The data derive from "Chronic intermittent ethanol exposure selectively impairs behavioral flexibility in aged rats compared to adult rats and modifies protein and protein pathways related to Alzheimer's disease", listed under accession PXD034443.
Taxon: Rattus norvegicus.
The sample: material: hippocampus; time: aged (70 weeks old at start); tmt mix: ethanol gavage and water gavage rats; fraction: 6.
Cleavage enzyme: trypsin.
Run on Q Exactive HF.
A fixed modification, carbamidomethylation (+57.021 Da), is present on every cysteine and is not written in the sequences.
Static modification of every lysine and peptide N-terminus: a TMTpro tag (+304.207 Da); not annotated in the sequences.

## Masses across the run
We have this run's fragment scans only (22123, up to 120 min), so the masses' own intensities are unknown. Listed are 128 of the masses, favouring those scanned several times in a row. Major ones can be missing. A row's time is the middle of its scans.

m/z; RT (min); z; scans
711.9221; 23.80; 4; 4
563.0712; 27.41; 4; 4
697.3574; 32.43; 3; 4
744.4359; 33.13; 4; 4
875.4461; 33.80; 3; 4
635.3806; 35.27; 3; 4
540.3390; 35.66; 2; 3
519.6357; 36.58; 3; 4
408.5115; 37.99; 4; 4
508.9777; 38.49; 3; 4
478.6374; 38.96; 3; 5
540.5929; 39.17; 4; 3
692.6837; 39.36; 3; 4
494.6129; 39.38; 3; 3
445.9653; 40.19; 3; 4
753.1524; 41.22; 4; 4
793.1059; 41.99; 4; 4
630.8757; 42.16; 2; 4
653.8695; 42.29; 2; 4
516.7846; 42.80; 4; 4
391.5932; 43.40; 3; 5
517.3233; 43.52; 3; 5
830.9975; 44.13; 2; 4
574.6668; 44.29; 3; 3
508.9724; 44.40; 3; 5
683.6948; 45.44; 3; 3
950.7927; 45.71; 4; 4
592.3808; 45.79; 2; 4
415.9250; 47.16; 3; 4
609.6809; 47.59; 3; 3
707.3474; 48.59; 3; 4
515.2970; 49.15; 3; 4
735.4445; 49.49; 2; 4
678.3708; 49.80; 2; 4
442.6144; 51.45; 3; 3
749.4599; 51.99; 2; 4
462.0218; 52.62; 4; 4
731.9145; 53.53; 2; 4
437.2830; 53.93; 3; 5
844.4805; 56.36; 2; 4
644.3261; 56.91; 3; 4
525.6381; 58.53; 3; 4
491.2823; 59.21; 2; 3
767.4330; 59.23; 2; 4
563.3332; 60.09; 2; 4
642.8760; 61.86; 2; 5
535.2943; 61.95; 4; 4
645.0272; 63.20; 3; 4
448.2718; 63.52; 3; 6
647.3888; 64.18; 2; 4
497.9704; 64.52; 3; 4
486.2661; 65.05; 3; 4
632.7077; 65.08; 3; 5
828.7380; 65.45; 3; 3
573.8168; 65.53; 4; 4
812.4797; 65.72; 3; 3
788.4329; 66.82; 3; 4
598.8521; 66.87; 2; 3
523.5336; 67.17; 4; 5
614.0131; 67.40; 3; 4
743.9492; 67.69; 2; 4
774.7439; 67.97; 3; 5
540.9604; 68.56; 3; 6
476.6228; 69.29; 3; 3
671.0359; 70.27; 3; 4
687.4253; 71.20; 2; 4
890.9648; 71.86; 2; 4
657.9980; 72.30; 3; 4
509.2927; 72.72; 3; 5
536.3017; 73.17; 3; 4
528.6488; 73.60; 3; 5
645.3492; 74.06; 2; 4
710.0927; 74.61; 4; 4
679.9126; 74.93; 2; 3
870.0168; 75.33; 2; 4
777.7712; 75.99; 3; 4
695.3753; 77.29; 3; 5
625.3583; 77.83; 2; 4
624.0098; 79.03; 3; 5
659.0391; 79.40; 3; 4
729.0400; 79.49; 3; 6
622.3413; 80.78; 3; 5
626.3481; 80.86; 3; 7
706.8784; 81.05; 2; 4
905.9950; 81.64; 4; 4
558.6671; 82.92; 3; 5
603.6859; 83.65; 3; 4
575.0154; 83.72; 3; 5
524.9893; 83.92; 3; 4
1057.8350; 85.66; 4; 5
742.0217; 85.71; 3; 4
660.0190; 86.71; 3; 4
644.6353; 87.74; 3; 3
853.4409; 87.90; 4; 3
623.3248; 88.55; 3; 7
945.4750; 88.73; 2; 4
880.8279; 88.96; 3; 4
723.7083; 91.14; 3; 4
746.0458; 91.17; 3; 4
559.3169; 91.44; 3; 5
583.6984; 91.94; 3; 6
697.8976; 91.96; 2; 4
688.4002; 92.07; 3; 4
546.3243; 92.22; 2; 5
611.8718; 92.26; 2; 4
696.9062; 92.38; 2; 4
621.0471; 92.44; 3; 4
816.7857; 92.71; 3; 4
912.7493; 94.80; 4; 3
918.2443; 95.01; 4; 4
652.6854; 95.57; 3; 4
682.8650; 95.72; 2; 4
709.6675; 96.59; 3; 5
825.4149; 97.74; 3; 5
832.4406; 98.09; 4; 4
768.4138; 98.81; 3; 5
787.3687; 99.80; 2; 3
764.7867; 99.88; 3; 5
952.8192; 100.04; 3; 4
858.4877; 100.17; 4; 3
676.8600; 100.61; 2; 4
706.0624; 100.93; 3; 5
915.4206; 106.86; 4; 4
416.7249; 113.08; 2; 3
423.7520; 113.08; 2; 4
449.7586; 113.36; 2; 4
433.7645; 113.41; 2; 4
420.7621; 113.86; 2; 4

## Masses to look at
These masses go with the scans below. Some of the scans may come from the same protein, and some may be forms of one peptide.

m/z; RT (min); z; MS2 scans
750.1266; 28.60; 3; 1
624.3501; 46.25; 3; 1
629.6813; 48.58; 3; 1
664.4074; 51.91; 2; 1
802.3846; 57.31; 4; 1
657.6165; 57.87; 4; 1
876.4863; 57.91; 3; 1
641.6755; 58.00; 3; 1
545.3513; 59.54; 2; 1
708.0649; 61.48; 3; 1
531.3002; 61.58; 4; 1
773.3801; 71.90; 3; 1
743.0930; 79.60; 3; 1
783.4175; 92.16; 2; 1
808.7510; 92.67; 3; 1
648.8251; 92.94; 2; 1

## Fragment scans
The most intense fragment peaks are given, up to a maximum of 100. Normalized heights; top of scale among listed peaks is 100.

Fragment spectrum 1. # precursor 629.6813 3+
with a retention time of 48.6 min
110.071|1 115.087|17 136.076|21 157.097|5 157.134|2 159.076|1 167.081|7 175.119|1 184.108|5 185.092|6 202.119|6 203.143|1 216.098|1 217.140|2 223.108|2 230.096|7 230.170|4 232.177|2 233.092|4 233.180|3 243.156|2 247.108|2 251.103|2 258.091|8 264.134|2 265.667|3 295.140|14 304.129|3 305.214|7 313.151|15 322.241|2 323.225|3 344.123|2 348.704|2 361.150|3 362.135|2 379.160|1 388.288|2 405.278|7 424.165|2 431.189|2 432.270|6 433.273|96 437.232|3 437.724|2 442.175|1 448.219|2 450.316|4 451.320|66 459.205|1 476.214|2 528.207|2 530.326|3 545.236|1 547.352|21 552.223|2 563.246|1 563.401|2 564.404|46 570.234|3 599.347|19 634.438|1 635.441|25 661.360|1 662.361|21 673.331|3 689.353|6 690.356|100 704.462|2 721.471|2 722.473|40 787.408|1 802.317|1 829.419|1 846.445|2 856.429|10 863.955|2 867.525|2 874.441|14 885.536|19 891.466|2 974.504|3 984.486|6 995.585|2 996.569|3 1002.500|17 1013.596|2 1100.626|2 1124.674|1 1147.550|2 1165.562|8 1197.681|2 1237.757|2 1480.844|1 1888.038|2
What each peak is: 136.076 (imm(Y)), 157.097 (PS-CO internal), 159.076 (SA internal), 167.081 (PS-H2O internal), 185.092 (PS internal), 216.098 (SQ internal), 223.108 (YS-CO internal), 230.096 (PC-CO internal), 233.092 (YS-H2O internal), 251.103 (YS internal), 258.091 (PC internal), 295.140 (PSQ-H2O internal), 305.214 (cleaved tag), 313.151 (PSQ internal), 361.150 (SQY-H2O internal), 379.160 (SQY internal), 405.278 (a1), 433.273 (b1), 442.175 (PCPS internal), 451.320 (y1), 476.214 (PSQY internal), 530.326 (b2), 563.246 (PSQYS internal), 564.404 (y2), 570.234 (PCPSQ internal), 599.347 (y8²⁺), 635.441 (y3), 662.361 (a3), 673.331 (b3-NH3), 690.356 (b3), 704.462 (y4-H2O), 722.473 (y4), 787.408 (b4), 846.445 (a5), 856.429 (b5-H2O), 867.525 (y5-H2O), 874.441 (b5), 885.536 (y5), 974.504 (a6), 984.486 (b6-H2O), 995.585 (y6-H2O), 996.569 (y6-NH3), 1002.500 (b6), 1013.596 (y6), 1100.626 (y7), 1147.550 (b7-H2O), 1165.562 (b7), 1197.681 (y8)
Proposed peptides:
1. QPCPSQYSAIK (confidence 0.99)

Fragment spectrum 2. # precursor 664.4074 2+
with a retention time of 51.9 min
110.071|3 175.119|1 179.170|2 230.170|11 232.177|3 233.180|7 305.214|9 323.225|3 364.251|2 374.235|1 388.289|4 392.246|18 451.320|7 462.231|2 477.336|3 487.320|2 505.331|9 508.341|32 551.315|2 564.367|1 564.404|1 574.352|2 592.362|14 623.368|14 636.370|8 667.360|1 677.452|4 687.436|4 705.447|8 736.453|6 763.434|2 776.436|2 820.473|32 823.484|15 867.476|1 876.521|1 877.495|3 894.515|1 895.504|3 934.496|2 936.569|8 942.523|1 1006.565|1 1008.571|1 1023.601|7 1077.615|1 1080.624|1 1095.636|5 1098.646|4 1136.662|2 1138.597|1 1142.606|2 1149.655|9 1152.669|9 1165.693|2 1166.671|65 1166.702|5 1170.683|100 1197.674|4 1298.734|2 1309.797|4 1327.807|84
What each peak is: 305.214 (cleaved tag), 364.251 (a1), 392.246 (b1), 451.320 (y1), 477.336 (a2), 487.320 (b2-H2O), 505.331 (b2), 508.341 (y2), 564.367 (a3), 574.352 (b3-H2O), 592.362 (b3), 623.368 (y3), 677.452 (a4), 687.436 (b4-H2O), 705.447 (b4), 736.453 (y4), 820.473 (b5), 823.484 (y5), 877.495 (b6), 936.569 (y6), 1327.807 (precursor)
Proposed peptides:
1. SISIDGK (confidence 0.99)

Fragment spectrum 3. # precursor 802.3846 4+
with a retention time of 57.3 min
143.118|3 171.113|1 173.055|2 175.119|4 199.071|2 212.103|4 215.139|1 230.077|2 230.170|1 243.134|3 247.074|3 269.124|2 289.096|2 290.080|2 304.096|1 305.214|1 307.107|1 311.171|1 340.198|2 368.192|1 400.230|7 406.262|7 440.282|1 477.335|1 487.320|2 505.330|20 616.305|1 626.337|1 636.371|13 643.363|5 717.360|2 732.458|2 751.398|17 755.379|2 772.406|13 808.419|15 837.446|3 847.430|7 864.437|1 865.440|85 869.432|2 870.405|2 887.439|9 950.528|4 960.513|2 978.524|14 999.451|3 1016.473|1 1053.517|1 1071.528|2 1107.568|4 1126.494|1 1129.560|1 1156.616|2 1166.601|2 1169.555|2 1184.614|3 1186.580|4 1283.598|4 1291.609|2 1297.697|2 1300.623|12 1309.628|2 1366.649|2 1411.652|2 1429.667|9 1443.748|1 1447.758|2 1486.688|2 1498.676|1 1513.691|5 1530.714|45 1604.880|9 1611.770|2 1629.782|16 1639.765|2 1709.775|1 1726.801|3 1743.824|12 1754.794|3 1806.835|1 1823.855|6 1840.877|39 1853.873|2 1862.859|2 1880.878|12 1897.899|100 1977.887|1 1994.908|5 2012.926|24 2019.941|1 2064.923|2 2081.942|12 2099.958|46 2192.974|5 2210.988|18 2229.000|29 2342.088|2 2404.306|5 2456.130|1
What each peak is: 143.118 (GL-CO internal), 171.113 (GL internal), 173.055 (DG internal), 175.119 (y1), 212.103 (PN internal), 215.139 (LE-CO internal), 230.077 (DGG internal), 243.134 (LE internal), 247.074 (MD internal), 269.124 (GPN internal), 304.096 (MDG internal), 305.214 (cleaved tag), 311.171 (PNV internal), 368.192 (GPNV internal), 400.230 (y3), 406.262 (b1), 477.335 (a2), 487.320 (b2-H2O), 505.330 (b2), 626.337 (y5-NH3), 636.371 (b3), 643.363 (y5), 751.398 (b4), 755.379 (y6-NH3), 772.406 (y6), 808.419 (b5), 837.446 (a6), 847.430 (b6-H2O), 865.440 (b6), 870.405 (y7-NH3), 887.439 (y7), 950.528 (a7), 960.513 (b7-H2O), 978.524 (b7), 999.451 (y8-NH3), 1016.473 (y8), 1107.568 (b8), 1129.560 (y9), 1169.555 (y10-NH3), 1186.580 (y10), 1283.598 (y11-NH3), 1291.609 (b10-H2O), 1300.623 (y11), 1309.628 (b10), 1366.649 (b11), 1411.652 (y12-H2O), 1429.667 (y12), 1513.691 (y13-NH3), 1530.714 (y13), 1611.770 (y14-H2O), 1629.782 (y14), 1726.801 (y15-NH3), 1743.824 (y15), 1823.855 (y16-NH3), 1840.877 (y16), 1880.878 (y17-NH3), 1897.899 (y17), 1994.908 (y18-H2O), 2012.926 (y18), 2081.942 (y19-H2O), 2099.958 (y19), 2210.988 (y20-H2O), 2229.000 (y20), 2342.088 (y21), 2456.130 (y23)
Proposed peptides:
1. TVMDGGLESDGPNVTENGLEDESRPQR (confidence 0.99)

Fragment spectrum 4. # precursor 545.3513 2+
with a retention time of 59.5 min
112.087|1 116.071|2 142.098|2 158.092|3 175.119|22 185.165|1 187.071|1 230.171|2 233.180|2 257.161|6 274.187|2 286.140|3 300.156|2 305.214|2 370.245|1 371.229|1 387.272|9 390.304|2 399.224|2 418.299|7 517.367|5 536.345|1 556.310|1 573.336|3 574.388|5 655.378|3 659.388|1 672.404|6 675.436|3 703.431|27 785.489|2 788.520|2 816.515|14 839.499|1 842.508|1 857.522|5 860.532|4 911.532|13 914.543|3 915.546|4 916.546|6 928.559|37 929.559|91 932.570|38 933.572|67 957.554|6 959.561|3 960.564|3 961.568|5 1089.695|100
What each peak is: 112.087 (imm(R-NH3)), 158.092 (y1-NH3), 175.119 (y1), 257.161 (y2-NH3), 274.187 (y2), 286.140 (VGE internal), 300.156 (GEI internal), 305.214 (cleaved tag), 370.245 (y3-NH3), 387.272 (y3), 390.304 (a1), 399.224 (VGEI internal), 418.299 (b1), 517.367 (b2), 536.345 (precursor-H2O²⁺), 556.310 (y5-NH3), 573.336 (y5), 574.388 (b3), 655.378 (y6-NH3), 672.404 (y6), 675.436 (a4), 703.431 (b4), 788.520 (a5), 816.515 (b5), 1089.695 (precursor)
Proposed peptides:
1. LVGEIVR (confidence 0.50)
2. IVGEIVR (confidence 0.50)
Leucine and isoleucine cannot be told apart here.

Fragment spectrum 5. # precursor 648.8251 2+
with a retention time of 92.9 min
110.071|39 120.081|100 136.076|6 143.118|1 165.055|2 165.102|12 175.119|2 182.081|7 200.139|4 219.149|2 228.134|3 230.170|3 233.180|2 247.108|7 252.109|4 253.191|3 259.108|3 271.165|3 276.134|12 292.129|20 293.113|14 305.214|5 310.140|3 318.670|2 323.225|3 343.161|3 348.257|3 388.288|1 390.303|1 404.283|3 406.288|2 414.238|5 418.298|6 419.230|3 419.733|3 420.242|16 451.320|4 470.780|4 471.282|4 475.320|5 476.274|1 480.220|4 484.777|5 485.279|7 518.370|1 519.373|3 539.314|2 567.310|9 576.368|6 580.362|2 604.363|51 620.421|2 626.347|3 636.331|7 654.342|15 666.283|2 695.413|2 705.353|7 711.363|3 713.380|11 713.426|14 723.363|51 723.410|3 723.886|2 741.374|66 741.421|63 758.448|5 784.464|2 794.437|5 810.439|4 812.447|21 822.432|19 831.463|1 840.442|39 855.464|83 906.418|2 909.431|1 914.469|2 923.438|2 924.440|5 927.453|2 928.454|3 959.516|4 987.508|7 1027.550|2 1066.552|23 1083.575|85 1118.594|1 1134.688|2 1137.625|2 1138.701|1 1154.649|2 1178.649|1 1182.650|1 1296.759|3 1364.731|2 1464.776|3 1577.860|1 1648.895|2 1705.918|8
What each peak is: 120.081 (imm(F)), 136.076 (imm(Y)), 182.081 (y1), 292.129 (y2-H2O), 293.113 (y2-NH3), 305.214 (cleaved tag), 310.140 (y2), 420.242 (b1), 539.314 (a2), 567.310 (b2), 626.347 (a3), 636.331 (b3-H2O), 654.342 (b3), 713.380 (a4), 723.363 (b4-H2O), 741.374 (b4), 812.447 (a5), 822.432 (b5-H2O), 840.442 (b5), 959.516 (a6), 987.508 (b6)
Proposed peptides:
1. DFSSVFQY (confidence 0.99)

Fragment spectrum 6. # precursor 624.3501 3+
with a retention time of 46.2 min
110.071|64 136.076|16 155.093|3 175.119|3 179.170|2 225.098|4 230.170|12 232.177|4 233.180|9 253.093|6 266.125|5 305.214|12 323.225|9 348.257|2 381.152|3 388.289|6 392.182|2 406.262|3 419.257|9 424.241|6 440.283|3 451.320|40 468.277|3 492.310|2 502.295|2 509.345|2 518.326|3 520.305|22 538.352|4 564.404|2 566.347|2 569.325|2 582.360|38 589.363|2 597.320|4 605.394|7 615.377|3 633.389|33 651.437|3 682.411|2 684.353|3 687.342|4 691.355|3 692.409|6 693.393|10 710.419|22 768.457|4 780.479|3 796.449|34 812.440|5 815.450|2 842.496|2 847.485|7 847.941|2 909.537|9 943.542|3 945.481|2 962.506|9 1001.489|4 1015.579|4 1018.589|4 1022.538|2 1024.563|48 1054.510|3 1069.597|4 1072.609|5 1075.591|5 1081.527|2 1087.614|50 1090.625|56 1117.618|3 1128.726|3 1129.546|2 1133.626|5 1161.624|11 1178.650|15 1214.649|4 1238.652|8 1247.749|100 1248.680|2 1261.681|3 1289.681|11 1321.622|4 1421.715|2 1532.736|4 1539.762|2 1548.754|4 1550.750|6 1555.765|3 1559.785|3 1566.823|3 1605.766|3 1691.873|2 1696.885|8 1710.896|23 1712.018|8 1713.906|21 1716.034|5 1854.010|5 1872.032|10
What each peak is: 110.071 (imm(H)), 136.076 (imm(Y)), 225.098 (DH-CO internal), 253.093 (DH internal), 266.125 (HQ internal), 305.214 (cleaved tag), 381.152 (DHQ internal), 392.182 (YLD internal), 419.257 (b1), 424.241 (y4²⁺), 451.320 (y1), 492.310 (a2), 502.295 (b2-H2O), 520.305 (b2), 582.360 (y2), 605.394 (a3), 615.377 (b3-H2O), 633.389 (b3), 692.409 (y3-H2O), 693.393 (y3-NH3), 710.419 (y3), 768.457 (a4), 796.449 (b4), 847.485 (y4), 909.537 (b5), 945.481 (y5-NH3), 962.506 (y5), 1024.563 (b6), 1075.591 (y6), 1133.626 (a7), 1161.624 (b7), 1238.652 (y7), 1261.681 (a8), 1289.681 (b8)
Proposed peptides:
1. NTIYLDHQMK (confidence 0.99)

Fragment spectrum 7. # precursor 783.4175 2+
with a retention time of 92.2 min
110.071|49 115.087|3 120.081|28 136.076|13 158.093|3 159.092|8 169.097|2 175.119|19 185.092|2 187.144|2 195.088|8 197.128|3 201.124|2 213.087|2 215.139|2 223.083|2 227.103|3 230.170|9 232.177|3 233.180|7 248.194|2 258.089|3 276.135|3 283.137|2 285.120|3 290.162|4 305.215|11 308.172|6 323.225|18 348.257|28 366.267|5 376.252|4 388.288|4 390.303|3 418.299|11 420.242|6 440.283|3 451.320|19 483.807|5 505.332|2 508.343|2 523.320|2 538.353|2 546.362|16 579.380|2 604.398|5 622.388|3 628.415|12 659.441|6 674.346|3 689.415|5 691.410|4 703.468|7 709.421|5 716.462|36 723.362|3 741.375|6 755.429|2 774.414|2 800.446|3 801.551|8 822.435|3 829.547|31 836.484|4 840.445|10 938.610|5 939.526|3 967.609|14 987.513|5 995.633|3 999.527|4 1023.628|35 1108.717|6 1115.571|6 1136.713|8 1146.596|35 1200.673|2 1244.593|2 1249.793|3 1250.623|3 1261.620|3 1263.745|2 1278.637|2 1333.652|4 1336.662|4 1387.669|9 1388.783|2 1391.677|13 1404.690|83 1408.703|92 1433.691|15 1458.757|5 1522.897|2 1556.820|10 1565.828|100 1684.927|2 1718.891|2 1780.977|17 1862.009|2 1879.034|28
Compared with scan 5, this peptide measures about 269.18 Da heavier. Recurring here: scan 5's b1, b4, b5 and b6.
What each peak is: 120.081 (imm(F)), 136.076 (imm(Y)), 158.093 (y1-NH3), 175.119 (y1), 305.215 (cleaved tag), 420.242 (b1), 723.362 (b4-H2O), 741.375 (b4), 774.414 (precursor-H2O²⁺), 822.435 (b5-H2O), 840.445 (b5), 987.513 (b6), 999.527 (y8), 1115.571 (b7), 1146.596 (y9), 1278.637 (b8), 1565.828 (precursor)
Proposed peptides:
1. DFSSVFQYLR (confidence 0.90)

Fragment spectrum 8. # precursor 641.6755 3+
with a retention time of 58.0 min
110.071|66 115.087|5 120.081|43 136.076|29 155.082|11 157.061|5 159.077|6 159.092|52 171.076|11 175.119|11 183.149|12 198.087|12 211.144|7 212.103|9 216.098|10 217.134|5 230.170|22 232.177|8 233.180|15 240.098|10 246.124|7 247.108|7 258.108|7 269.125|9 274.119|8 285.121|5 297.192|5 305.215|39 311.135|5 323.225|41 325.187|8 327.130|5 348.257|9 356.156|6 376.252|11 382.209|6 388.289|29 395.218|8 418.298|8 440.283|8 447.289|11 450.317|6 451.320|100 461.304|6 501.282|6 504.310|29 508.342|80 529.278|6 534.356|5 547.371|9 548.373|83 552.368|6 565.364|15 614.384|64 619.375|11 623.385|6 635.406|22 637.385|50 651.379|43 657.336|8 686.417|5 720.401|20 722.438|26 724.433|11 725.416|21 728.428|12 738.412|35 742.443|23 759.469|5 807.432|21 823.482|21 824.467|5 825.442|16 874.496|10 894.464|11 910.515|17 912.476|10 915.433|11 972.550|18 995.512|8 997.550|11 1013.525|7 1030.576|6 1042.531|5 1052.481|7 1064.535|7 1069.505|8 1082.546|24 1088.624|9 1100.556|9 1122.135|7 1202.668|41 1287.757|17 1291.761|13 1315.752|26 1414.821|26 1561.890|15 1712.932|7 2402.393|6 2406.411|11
What each peak is: 120.081 (imm(F)), 159.092 (imm(W)), 305.215 (cleaved tag), 348.257 (a1), 376.252 (b1), 447.289 (b2), 451.320 (y1), 504.310 (b3), 508.342 (y2), 619.375 (y3-H2O), 623.385 (a4), 637.385 (y3), 651.379 (b4), 720.401 (b5-H2O), 738.412 (b5), 807.432 (b6-H2O), 825.442 (b6), 894.464 (b7-H2O), 912.476 (b7), 995.512 (b8-H2O), 1013.525 (b8), 1082.546 (b9-H2O), 1100.556 (b9)
Proposed peptides:
1. AAGFSSSTSWEGK (confidence 0.99)

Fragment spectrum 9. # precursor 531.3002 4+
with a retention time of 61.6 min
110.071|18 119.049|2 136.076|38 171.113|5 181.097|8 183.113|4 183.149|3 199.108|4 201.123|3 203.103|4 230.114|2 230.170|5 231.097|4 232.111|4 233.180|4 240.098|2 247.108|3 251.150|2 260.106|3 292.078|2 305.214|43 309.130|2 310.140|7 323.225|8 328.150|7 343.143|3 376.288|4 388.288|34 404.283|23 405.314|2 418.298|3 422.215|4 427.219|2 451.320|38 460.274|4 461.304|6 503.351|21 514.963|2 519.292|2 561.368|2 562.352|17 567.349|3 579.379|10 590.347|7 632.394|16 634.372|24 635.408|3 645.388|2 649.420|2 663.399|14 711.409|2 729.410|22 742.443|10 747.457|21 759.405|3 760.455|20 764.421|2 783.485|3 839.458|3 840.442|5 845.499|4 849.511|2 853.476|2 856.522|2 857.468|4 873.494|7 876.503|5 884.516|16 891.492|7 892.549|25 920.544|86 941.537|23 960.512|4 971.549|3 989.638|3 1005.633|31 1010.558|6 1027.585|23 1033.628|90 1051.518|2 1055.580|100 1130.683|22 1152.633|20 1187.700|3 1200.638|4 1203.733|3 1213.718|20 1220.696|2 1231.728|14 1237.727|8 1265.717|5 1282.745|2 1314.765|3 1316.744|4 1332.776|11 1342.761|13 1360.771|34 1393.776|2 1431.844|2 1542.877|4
What each peak is: 110.071 (imm(H)), 136.076 (imm(Y)), 305.214 (cleaved tag), 309.130 (HGN internal), 418.298 (b1), 422.215 (IHGN internal), 451.320 (y1), 519.292 (b7-H2O²⁺), 634.372 (b3), 729.410 (y3), 747.457 (b4), 839.458 (y4-H2O), 840.442 (y4-NH3), 856.522 (a5), 857.468 (y4), 884.516 (b5), 941.537 (b6), 1027.585 (a7), 1055.580 (b7), 1152.633 (b8), 1237.727 (a9), 1265.717 (b9), 1393.776 (b10)
Proposed peptides:
1. LTDIHGNPLQYDK (confidence 0.99)

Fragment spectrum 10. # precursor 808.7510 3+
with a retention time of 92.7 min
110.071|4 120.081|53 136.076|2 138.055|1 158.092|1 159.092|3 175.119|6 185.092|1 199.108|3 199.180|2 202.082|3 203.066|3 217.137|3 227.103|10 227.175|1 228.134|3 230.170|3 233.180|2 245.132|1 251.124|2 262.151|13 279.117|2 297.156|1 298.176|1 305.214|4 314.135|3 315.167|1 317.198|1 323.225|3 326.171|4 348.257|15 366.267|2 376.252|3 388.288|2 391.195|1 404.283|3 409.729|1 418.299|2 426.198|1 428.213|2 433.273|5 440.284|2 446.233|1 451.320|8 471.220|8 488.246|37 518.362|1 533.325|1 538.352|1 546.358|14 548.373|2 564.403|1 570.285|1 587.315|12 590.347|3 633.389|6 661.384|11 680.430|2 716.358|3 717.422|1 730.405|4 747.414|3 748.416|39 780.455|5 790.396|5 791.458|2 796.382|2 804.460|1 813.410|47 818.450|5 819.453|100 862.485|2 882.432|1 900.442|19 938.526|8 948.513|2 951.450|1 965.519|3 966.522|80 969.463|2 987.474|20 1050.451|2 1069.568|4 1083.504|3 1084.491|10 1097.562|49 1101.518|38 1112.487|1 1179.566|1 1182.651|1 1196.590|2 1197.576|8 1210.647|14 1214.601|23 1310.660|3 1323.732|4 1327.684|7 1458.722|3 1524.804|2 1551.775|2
What each peak is: 120.081 (imm(F)), 158.092 (y1-NH3), 175.119 (y1), 185.092 (SP internal), 199.108 (PE-CO internal), 199.180 (IL-CO internal), 202.082 (NS internal), 203.066 (SD internal), 217.137 (MI-CO internal), 227.103 (PE internal), 227.175 (IL internal), 228.134 (LN internal), 245.132 (MI internal), 262.151 (y2), 279.117 (FM internal), 297.156 (LNS-H2O internal), 305.214 (cleaved tag), 314.135 (SPE internal), 315.167 (LNS internal), 326.171 (PEV internal), 348.257 (a1), 376.252 (b1), 391.195 (y3), 433.273 (b2), 471.220 (y4-NH3), 488.246 (y4), 518.362 (a3), 546.358 (b3), 570.285 (y5-NH3), 587.315 (y5), 633.389 (b4), 716.358 (y6), 730.405 (b5-H2O), 748.416 (b5), 791.458 (a6), 796.382 (y7-NH3), 813.410 (y7), 819.453 (b6), 882.432 (y8-H2O), 900.442 (y8), 938.526 (a7), 948.513 (b7-H2O), 966.522 (b7), 969.463 (y9-H2O), 987.474 (y9), 1069.568 (a8), 1083.504 (y10-H2O), 1084.491 (y10-NH3), 1097.562 (b8), 1101.518 (y10), 1182.651 (a9), 1196.590 (y11-H2O), 1197.576 (y11-NH3), 1210.647 (b9), 1214.601 (y11), 1310.660 (y12-NH3), 1323.732 (b10), 1327.684 (y12), 1458.722 (y13), 1524.804 (b12)
Proposed peptides:
1. AGLSDAFMILNSSPEVPESR (confidence 0.99)

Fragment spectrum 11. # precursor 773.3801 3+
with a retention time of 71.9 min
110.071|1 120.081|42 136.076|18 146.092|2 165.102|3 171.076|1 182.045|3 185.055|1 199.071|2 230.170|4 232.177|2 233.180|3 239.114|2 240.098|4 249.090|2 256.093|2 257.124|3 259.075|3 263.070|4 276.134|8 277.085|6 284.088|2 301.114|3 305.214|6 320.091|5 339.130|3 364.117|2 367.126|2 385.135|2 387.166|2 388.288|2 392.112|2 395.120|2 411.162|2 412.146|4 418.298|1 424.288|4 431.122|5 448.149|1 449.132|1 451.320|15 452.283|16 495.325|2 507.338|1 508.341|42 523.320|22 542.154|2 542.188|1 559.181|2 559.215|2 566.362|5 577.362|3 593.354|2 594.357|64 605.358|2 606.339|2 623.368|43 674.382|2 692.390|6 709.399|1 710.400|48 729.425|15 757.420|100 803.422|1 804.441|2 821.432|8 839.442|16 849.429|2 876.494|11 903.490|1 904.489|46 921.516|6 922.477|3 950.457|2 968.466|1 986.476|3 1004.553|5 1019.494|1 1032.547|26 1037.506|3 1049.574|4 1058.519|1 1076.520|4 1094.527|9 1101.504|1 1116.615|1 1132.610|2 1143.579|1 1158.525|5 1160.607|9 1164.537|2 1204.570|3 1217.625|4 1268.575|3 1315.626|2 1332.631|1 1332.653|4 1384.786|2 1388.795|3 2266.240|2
What each peak is: nothing assigned
Proposed peptides: no reliable match

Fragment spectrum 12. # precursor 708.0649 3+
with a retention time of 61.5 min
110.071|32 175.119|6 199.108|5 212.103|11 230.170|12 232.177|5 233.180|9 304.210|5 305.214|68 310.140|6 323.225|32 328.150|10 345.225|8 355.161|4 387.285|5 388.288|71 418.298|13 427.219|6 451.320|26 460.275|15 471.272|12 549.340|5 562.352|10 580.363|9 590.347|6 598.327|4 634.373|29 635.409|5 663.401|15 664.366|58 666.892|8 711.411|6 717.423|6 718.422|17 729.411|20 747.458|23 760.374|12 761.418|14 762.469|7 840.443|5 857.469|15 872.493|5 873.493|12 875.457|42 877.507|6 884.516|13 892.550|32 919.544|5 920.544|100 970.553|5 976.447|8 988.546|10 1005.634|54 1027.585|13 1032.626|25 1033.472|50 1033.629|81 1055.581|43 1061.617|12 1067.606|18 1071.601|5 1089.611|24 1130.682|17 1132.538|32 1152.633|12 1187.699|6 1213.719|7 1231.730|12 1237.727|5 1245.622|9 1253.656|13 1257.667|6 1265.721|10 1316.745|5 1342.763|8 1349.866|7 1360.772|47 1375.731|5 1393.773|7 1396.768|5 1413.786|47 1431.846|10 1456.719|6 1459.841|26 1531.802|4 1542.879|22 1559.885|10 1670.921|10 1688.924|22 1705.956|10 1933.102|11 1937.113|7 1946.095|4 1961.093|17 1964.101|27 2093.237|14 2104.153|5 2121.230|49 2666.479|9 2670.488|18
Same neutral mass as scan 9, in a different charge state and at about the same time. Recurring here: scan 9's b5, b7, b8, b9, b10, y1, y3 and y4.
What each peak is: 110.071 (imm(H)), 305.214 (cleaved tag), 418.298 (b1), 451.320 (y1), 471.272 (b6²⁺), 634.373 (b3), 729.411 (y3), 747.458 (b4), 840.443 (y4-NH3), 857.469 (y4), 884.516 (b5), 970.553 (y5), 1027.585 (a7), 1055.581 (b7), 1067.606 (y6), 1152.633 (b8), 1237.727 (a9), 1265.721 (b9), 1375.731 (y9), 1393.773 (b10)
Proposed peptides:
1. LTDIHGNPLQYDK (confidence 0.99)

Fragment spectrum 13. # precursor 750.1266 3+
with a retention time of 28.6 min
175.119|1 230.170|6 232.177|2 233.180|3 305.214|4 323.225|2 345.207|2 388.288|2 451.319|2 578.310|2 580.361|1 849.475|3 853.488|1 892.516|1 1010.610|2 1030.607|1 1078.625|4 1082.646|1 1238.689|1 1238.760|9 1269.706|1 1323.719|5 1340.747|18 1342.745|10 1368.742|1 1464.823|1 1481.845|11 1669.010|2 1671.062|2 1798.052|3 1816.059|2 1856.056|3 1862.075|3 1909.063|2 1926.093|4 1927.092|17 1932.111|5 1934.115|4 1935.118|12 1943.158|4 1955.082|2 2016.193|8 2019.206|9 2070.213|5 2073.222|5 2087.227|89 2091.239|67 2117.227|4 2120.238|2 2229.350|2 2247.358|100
What each peak is: 305.214 (cleaved tag), 451.319 (y1), 578.310 (b3), 580.361 (y2), 1010.610 (b4), 1238.760 (y5), 1669.010 (b7), 1671.062 (y6), 1798.052 (b8)
Proposed peptides:
1. GSEKPKEEK (confidence 0.90)

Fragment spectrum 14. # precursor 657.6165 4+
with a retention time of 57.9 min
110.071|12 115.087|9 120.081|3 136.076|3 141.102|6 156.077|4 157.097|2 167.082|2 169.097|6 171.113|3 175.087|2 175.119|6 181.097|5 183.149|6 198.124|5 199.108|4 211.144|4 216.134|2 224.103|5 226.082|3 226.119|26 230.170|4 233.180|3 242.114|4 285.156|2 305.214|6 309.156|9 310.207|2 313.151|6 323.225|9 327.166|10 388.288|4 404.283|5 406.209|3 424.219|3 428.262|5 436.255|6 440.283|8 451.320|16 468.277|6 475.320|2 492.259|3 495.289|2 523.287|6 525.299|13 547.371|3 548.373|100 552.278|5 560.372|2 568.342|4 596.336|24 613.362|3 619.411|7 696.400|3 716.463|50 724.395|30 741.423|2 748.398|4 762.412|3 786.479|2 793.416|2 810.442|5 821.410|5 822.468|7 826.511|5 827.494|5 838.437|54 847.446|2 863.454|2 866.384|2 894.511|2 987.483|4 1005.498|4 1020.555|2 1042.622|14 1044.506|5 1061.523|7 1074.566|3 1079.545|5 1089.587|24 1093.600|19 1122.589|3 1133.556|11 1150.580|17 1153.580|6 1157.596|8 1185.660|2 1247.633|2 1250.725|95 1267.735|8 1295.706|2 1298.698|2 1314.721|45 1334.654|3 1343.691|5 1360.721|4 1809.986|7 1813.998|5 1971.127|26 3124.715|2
What each peak is: 136.076 (imm(Y)), 141.102 (AP-CO internal), 169.097 (AP internal), 171.113 (PT-CO internal), 181.097 (PT-H2O internal), 183.149 (PL-CO internal), 198.124 (PQ-CO internal), 199.108 (PT internal), 211.144 (PL internal), 224.103 (PSG-H2O internal), 226.119 (PQ internal), 242.114 (PSG internal), 305.214 (cleaved tag), 309.156 (QPT-H2O internal), 310.207 (y3²⁺), 313.151 (PSGA internal), 327.166 (QPT internal), 424.219 (PQPT internal), 436.255 (PLPQ internal), 440.283 (a1), 451.320 (y1), 468.277 (b1), 523.287 (PSGAPL internal), 525.299 (b2), 548.373 (y2), 552.278 (PQPTQ internal), 568.342 (a3), 596.336 (b3), 619.411 (y3), 696.400 (a4), 716.463 (y4), 724.395 (b4), 810.442 (a5), 821.410 (b5-NH3), 827.494 (y5-NH3), 838.437 (b5), 1005.498 (b7-NH3), 1042.622 (y7), 1079.545 (b8), 1122.589 (a9), 1133.556 (b9-NH3), 1150.580 (b9), 1247.633 (b10), 1267.735 (y9), 1343.691 (b11-NH3), 1360.721 (b11)
Proposed peptides:
1. YGAQNPSGAPLPQPTQPAPK (confidence 0.99)

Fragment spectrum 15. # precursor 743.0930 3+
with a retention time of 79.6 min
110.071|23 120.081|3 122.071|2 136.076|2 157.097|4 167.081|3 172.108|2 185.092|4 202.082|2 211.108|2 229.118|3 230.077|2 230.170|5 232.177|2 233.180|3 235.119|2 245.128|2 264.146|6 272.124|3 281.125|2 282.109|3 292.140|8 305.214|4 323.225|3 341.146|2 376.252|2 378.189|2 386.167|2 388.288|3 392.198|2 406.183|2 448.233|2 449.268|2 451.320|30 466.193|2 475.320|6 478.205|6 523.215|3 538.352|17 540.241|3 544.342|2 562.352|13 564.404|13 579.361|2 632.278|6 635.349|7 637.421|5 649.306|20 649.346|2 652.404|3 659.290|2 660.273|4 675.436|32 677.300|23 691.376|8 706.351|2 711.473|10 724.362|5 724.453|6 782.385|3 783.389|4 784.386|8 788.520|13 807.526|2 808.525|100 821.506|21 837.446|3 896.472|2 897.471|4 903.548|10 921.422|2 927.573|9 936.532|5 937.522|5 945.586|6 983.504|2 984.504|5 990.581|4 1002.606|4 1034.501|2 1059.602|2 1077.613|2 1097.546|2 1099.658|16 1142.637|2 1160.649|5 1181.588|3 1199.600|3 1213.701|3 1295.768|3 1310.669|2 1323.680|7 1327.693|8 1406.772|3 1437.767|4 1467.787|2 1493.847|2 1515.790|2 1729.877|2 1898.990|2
What each peak is: 305.214 (cleaved tag), 449.268 (b2), 451.320 (y1), 538.352 (y2), 544.342 (b3-H2O), 562.352 (b3), 637.421 (y3), 675.436 (b4), 724.453 (y4), 788.520 (b5), 821.506 (y5), 903.548 (b6), 936.532 (y6), 990.581 (b7), 1059.602 (b8-H2O), 1077.613 (b8), 1160.649 (b9-H2O), 1406.772 (b11)
Proposed peptides:
1. GSLLIDSSTIDPSVSK (confidence 0.99)

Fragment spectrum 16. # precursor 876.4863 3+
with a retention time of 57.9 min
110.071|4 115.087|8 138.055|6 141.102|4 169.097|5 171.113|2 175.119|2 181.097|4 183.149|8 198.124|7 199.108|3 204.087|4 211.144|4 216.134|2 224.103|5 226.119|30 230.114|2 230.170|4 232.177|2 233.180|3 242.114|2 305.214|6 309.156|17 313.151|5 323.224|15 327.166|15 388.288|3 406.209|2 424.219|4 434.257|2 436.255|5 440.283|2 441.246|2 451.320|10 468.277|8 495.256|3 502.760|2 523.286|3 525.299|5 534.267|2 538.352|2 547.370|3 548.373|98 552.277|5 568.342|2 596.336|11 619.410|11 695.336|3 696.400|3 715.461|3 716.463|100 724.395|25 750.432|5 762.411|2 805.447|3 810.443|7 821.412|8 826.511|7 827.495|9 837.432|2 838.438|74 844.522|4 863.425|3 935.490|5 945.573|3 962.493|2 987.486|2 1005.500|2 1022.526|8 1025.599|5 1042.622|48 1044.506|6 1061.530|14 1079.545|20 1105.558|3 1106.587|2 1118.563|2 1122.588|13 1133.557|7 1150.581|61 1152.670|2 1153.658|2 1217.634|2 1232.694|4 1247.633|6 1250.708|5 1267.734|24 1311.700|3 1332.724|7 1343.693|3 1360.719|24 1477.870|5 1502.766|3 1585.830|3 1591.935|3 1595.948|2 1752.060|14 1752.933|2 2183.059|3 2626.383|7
Same neutral mass as scan 14, in a different charge state and at about the same time. Recurring here: that scan's b10, b11, y1, y2, y3, y4, y7 and y9.
What each peak is: 141.102 (AP-CO internal), 169.097 (AP internal), 171.113 (PT-CO internal), 181.097 (PT-H2O internal), 183.149 (PL-CO internal), 198.124 (PQ-CO internal), 199.108 (PT internal), 211.144 (PL internal), 224.103 (PSG-H2O internal), 226.119 (PQ internal), 230.114 (TQ internal), 242.114 (PSG internal), 305.214 (cleaved tag), 309.156 (QPT-H2O internal), 313.151 (PSGA internal), 327.166 (QPT internal), 424.219 (PQPT internal), 436.255 (PLPQ internal), 440.283 (a1), 451.320 (y1), 468.277 (b1), 495.256 (PTQPA internal), 523.286 (PSGAPL internal), 525.299 (b2), 548.373 (y2), 552.277 (PQPTQ internal), 568.342 (a3), 596.336 (b3), 619.410 (y3), 696.400 (a4), 716.463 (y4), 724.395 (b4), 810.443 (a5), 821.412 (b5-NH3), 827.495 (y5-NH3), 838.438 (b5), 844.522 (y5), 935.490 (b6), 945.573 (y6), 1005.500 (b7-NH3), 1022.526 (b7), 1025.599 (y7-NH3), 1042.622 (y7), 1061.530 (b8-H2O), 1079.545 (b8), 1122.588 (a9), 1133.557 (b9-NH3), 1150.581 (b9), 1152.670 (y8-H2O), 1153.658 (y8-NH3), 1247.633 (b10), 1250.708 (y9-NH3), 1267.734 (y9), 1332.724 (a11), 1343.693 (b11-NH3), 1360.719 (b11), 1477.870 (y11), 1585.830 (b13)
Proposed peptides:
1. YGAQNPSGAPLPQPTQPAPK (confidence 0.99)

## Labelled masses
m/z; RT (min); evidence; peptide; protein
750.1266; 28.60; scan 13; GSEKPKEEK; Lmod1
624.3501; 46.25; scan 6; NTIYLDHQMK; Plekha5
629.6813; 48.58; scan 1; QPCPSQYSAIK; Bpnt1
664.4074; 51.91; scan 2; SISIDGK; Vps35l
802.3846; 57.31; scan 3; TVMDGGLESDGPNVTENGLEDESRPQR; Fxr2
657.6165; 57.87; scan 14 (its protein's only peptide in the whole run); YGAQNPSGAPLPQPTQPAPK; Ube2j1 (rests on one peptide)
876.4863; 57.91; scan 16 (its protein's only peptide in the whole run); YGAQNPSGAPLPQPTQPAPK; Ube2j1 (rests on one peptide)
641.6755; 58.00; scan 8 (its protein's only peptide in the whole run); AAGFSSSTSWEGK; Dhx29 (rests on one peptide)
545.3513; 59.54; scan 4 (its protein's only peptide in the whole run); LVGEIVR (I or L uncertain); Ncapd2 (rests on one peptide)
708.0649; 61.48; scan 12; LTDIHGNPLQYDK; Bpnt1
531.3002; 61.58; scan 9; LTDIHGNPLQYDK; Bpnt1
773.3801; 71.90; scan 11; unknown; -
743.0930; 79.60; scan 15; GSLLIDSSTIDPSVSK; Hibadh
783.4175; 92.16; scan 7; DFSSVFQYLR; Hibadh
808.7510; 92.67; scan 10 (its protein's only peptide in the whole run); AGLSDAFMILNSSPEVPESR; Plxdc1 (rests on one peptide)
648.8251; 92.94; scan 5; DFSSVFQY; Hibadh

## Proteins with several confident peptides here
- Scans 1, 9 and 12: 2 peptides of 3'(2'),5'-bisphosphate nucleotidase 1 (Bpnt1, Q9Z1N4). These scans cover residues 98-108 and 262-274 of its 308 residues.
- Scans 5, 7 and 15: 3 peptides of 3-hydroxyisobutyrate dehydrogenase, mitochondrial (Hibadh, P29266). These scans cover residues 125-140 and 321-330 of its 335 residues.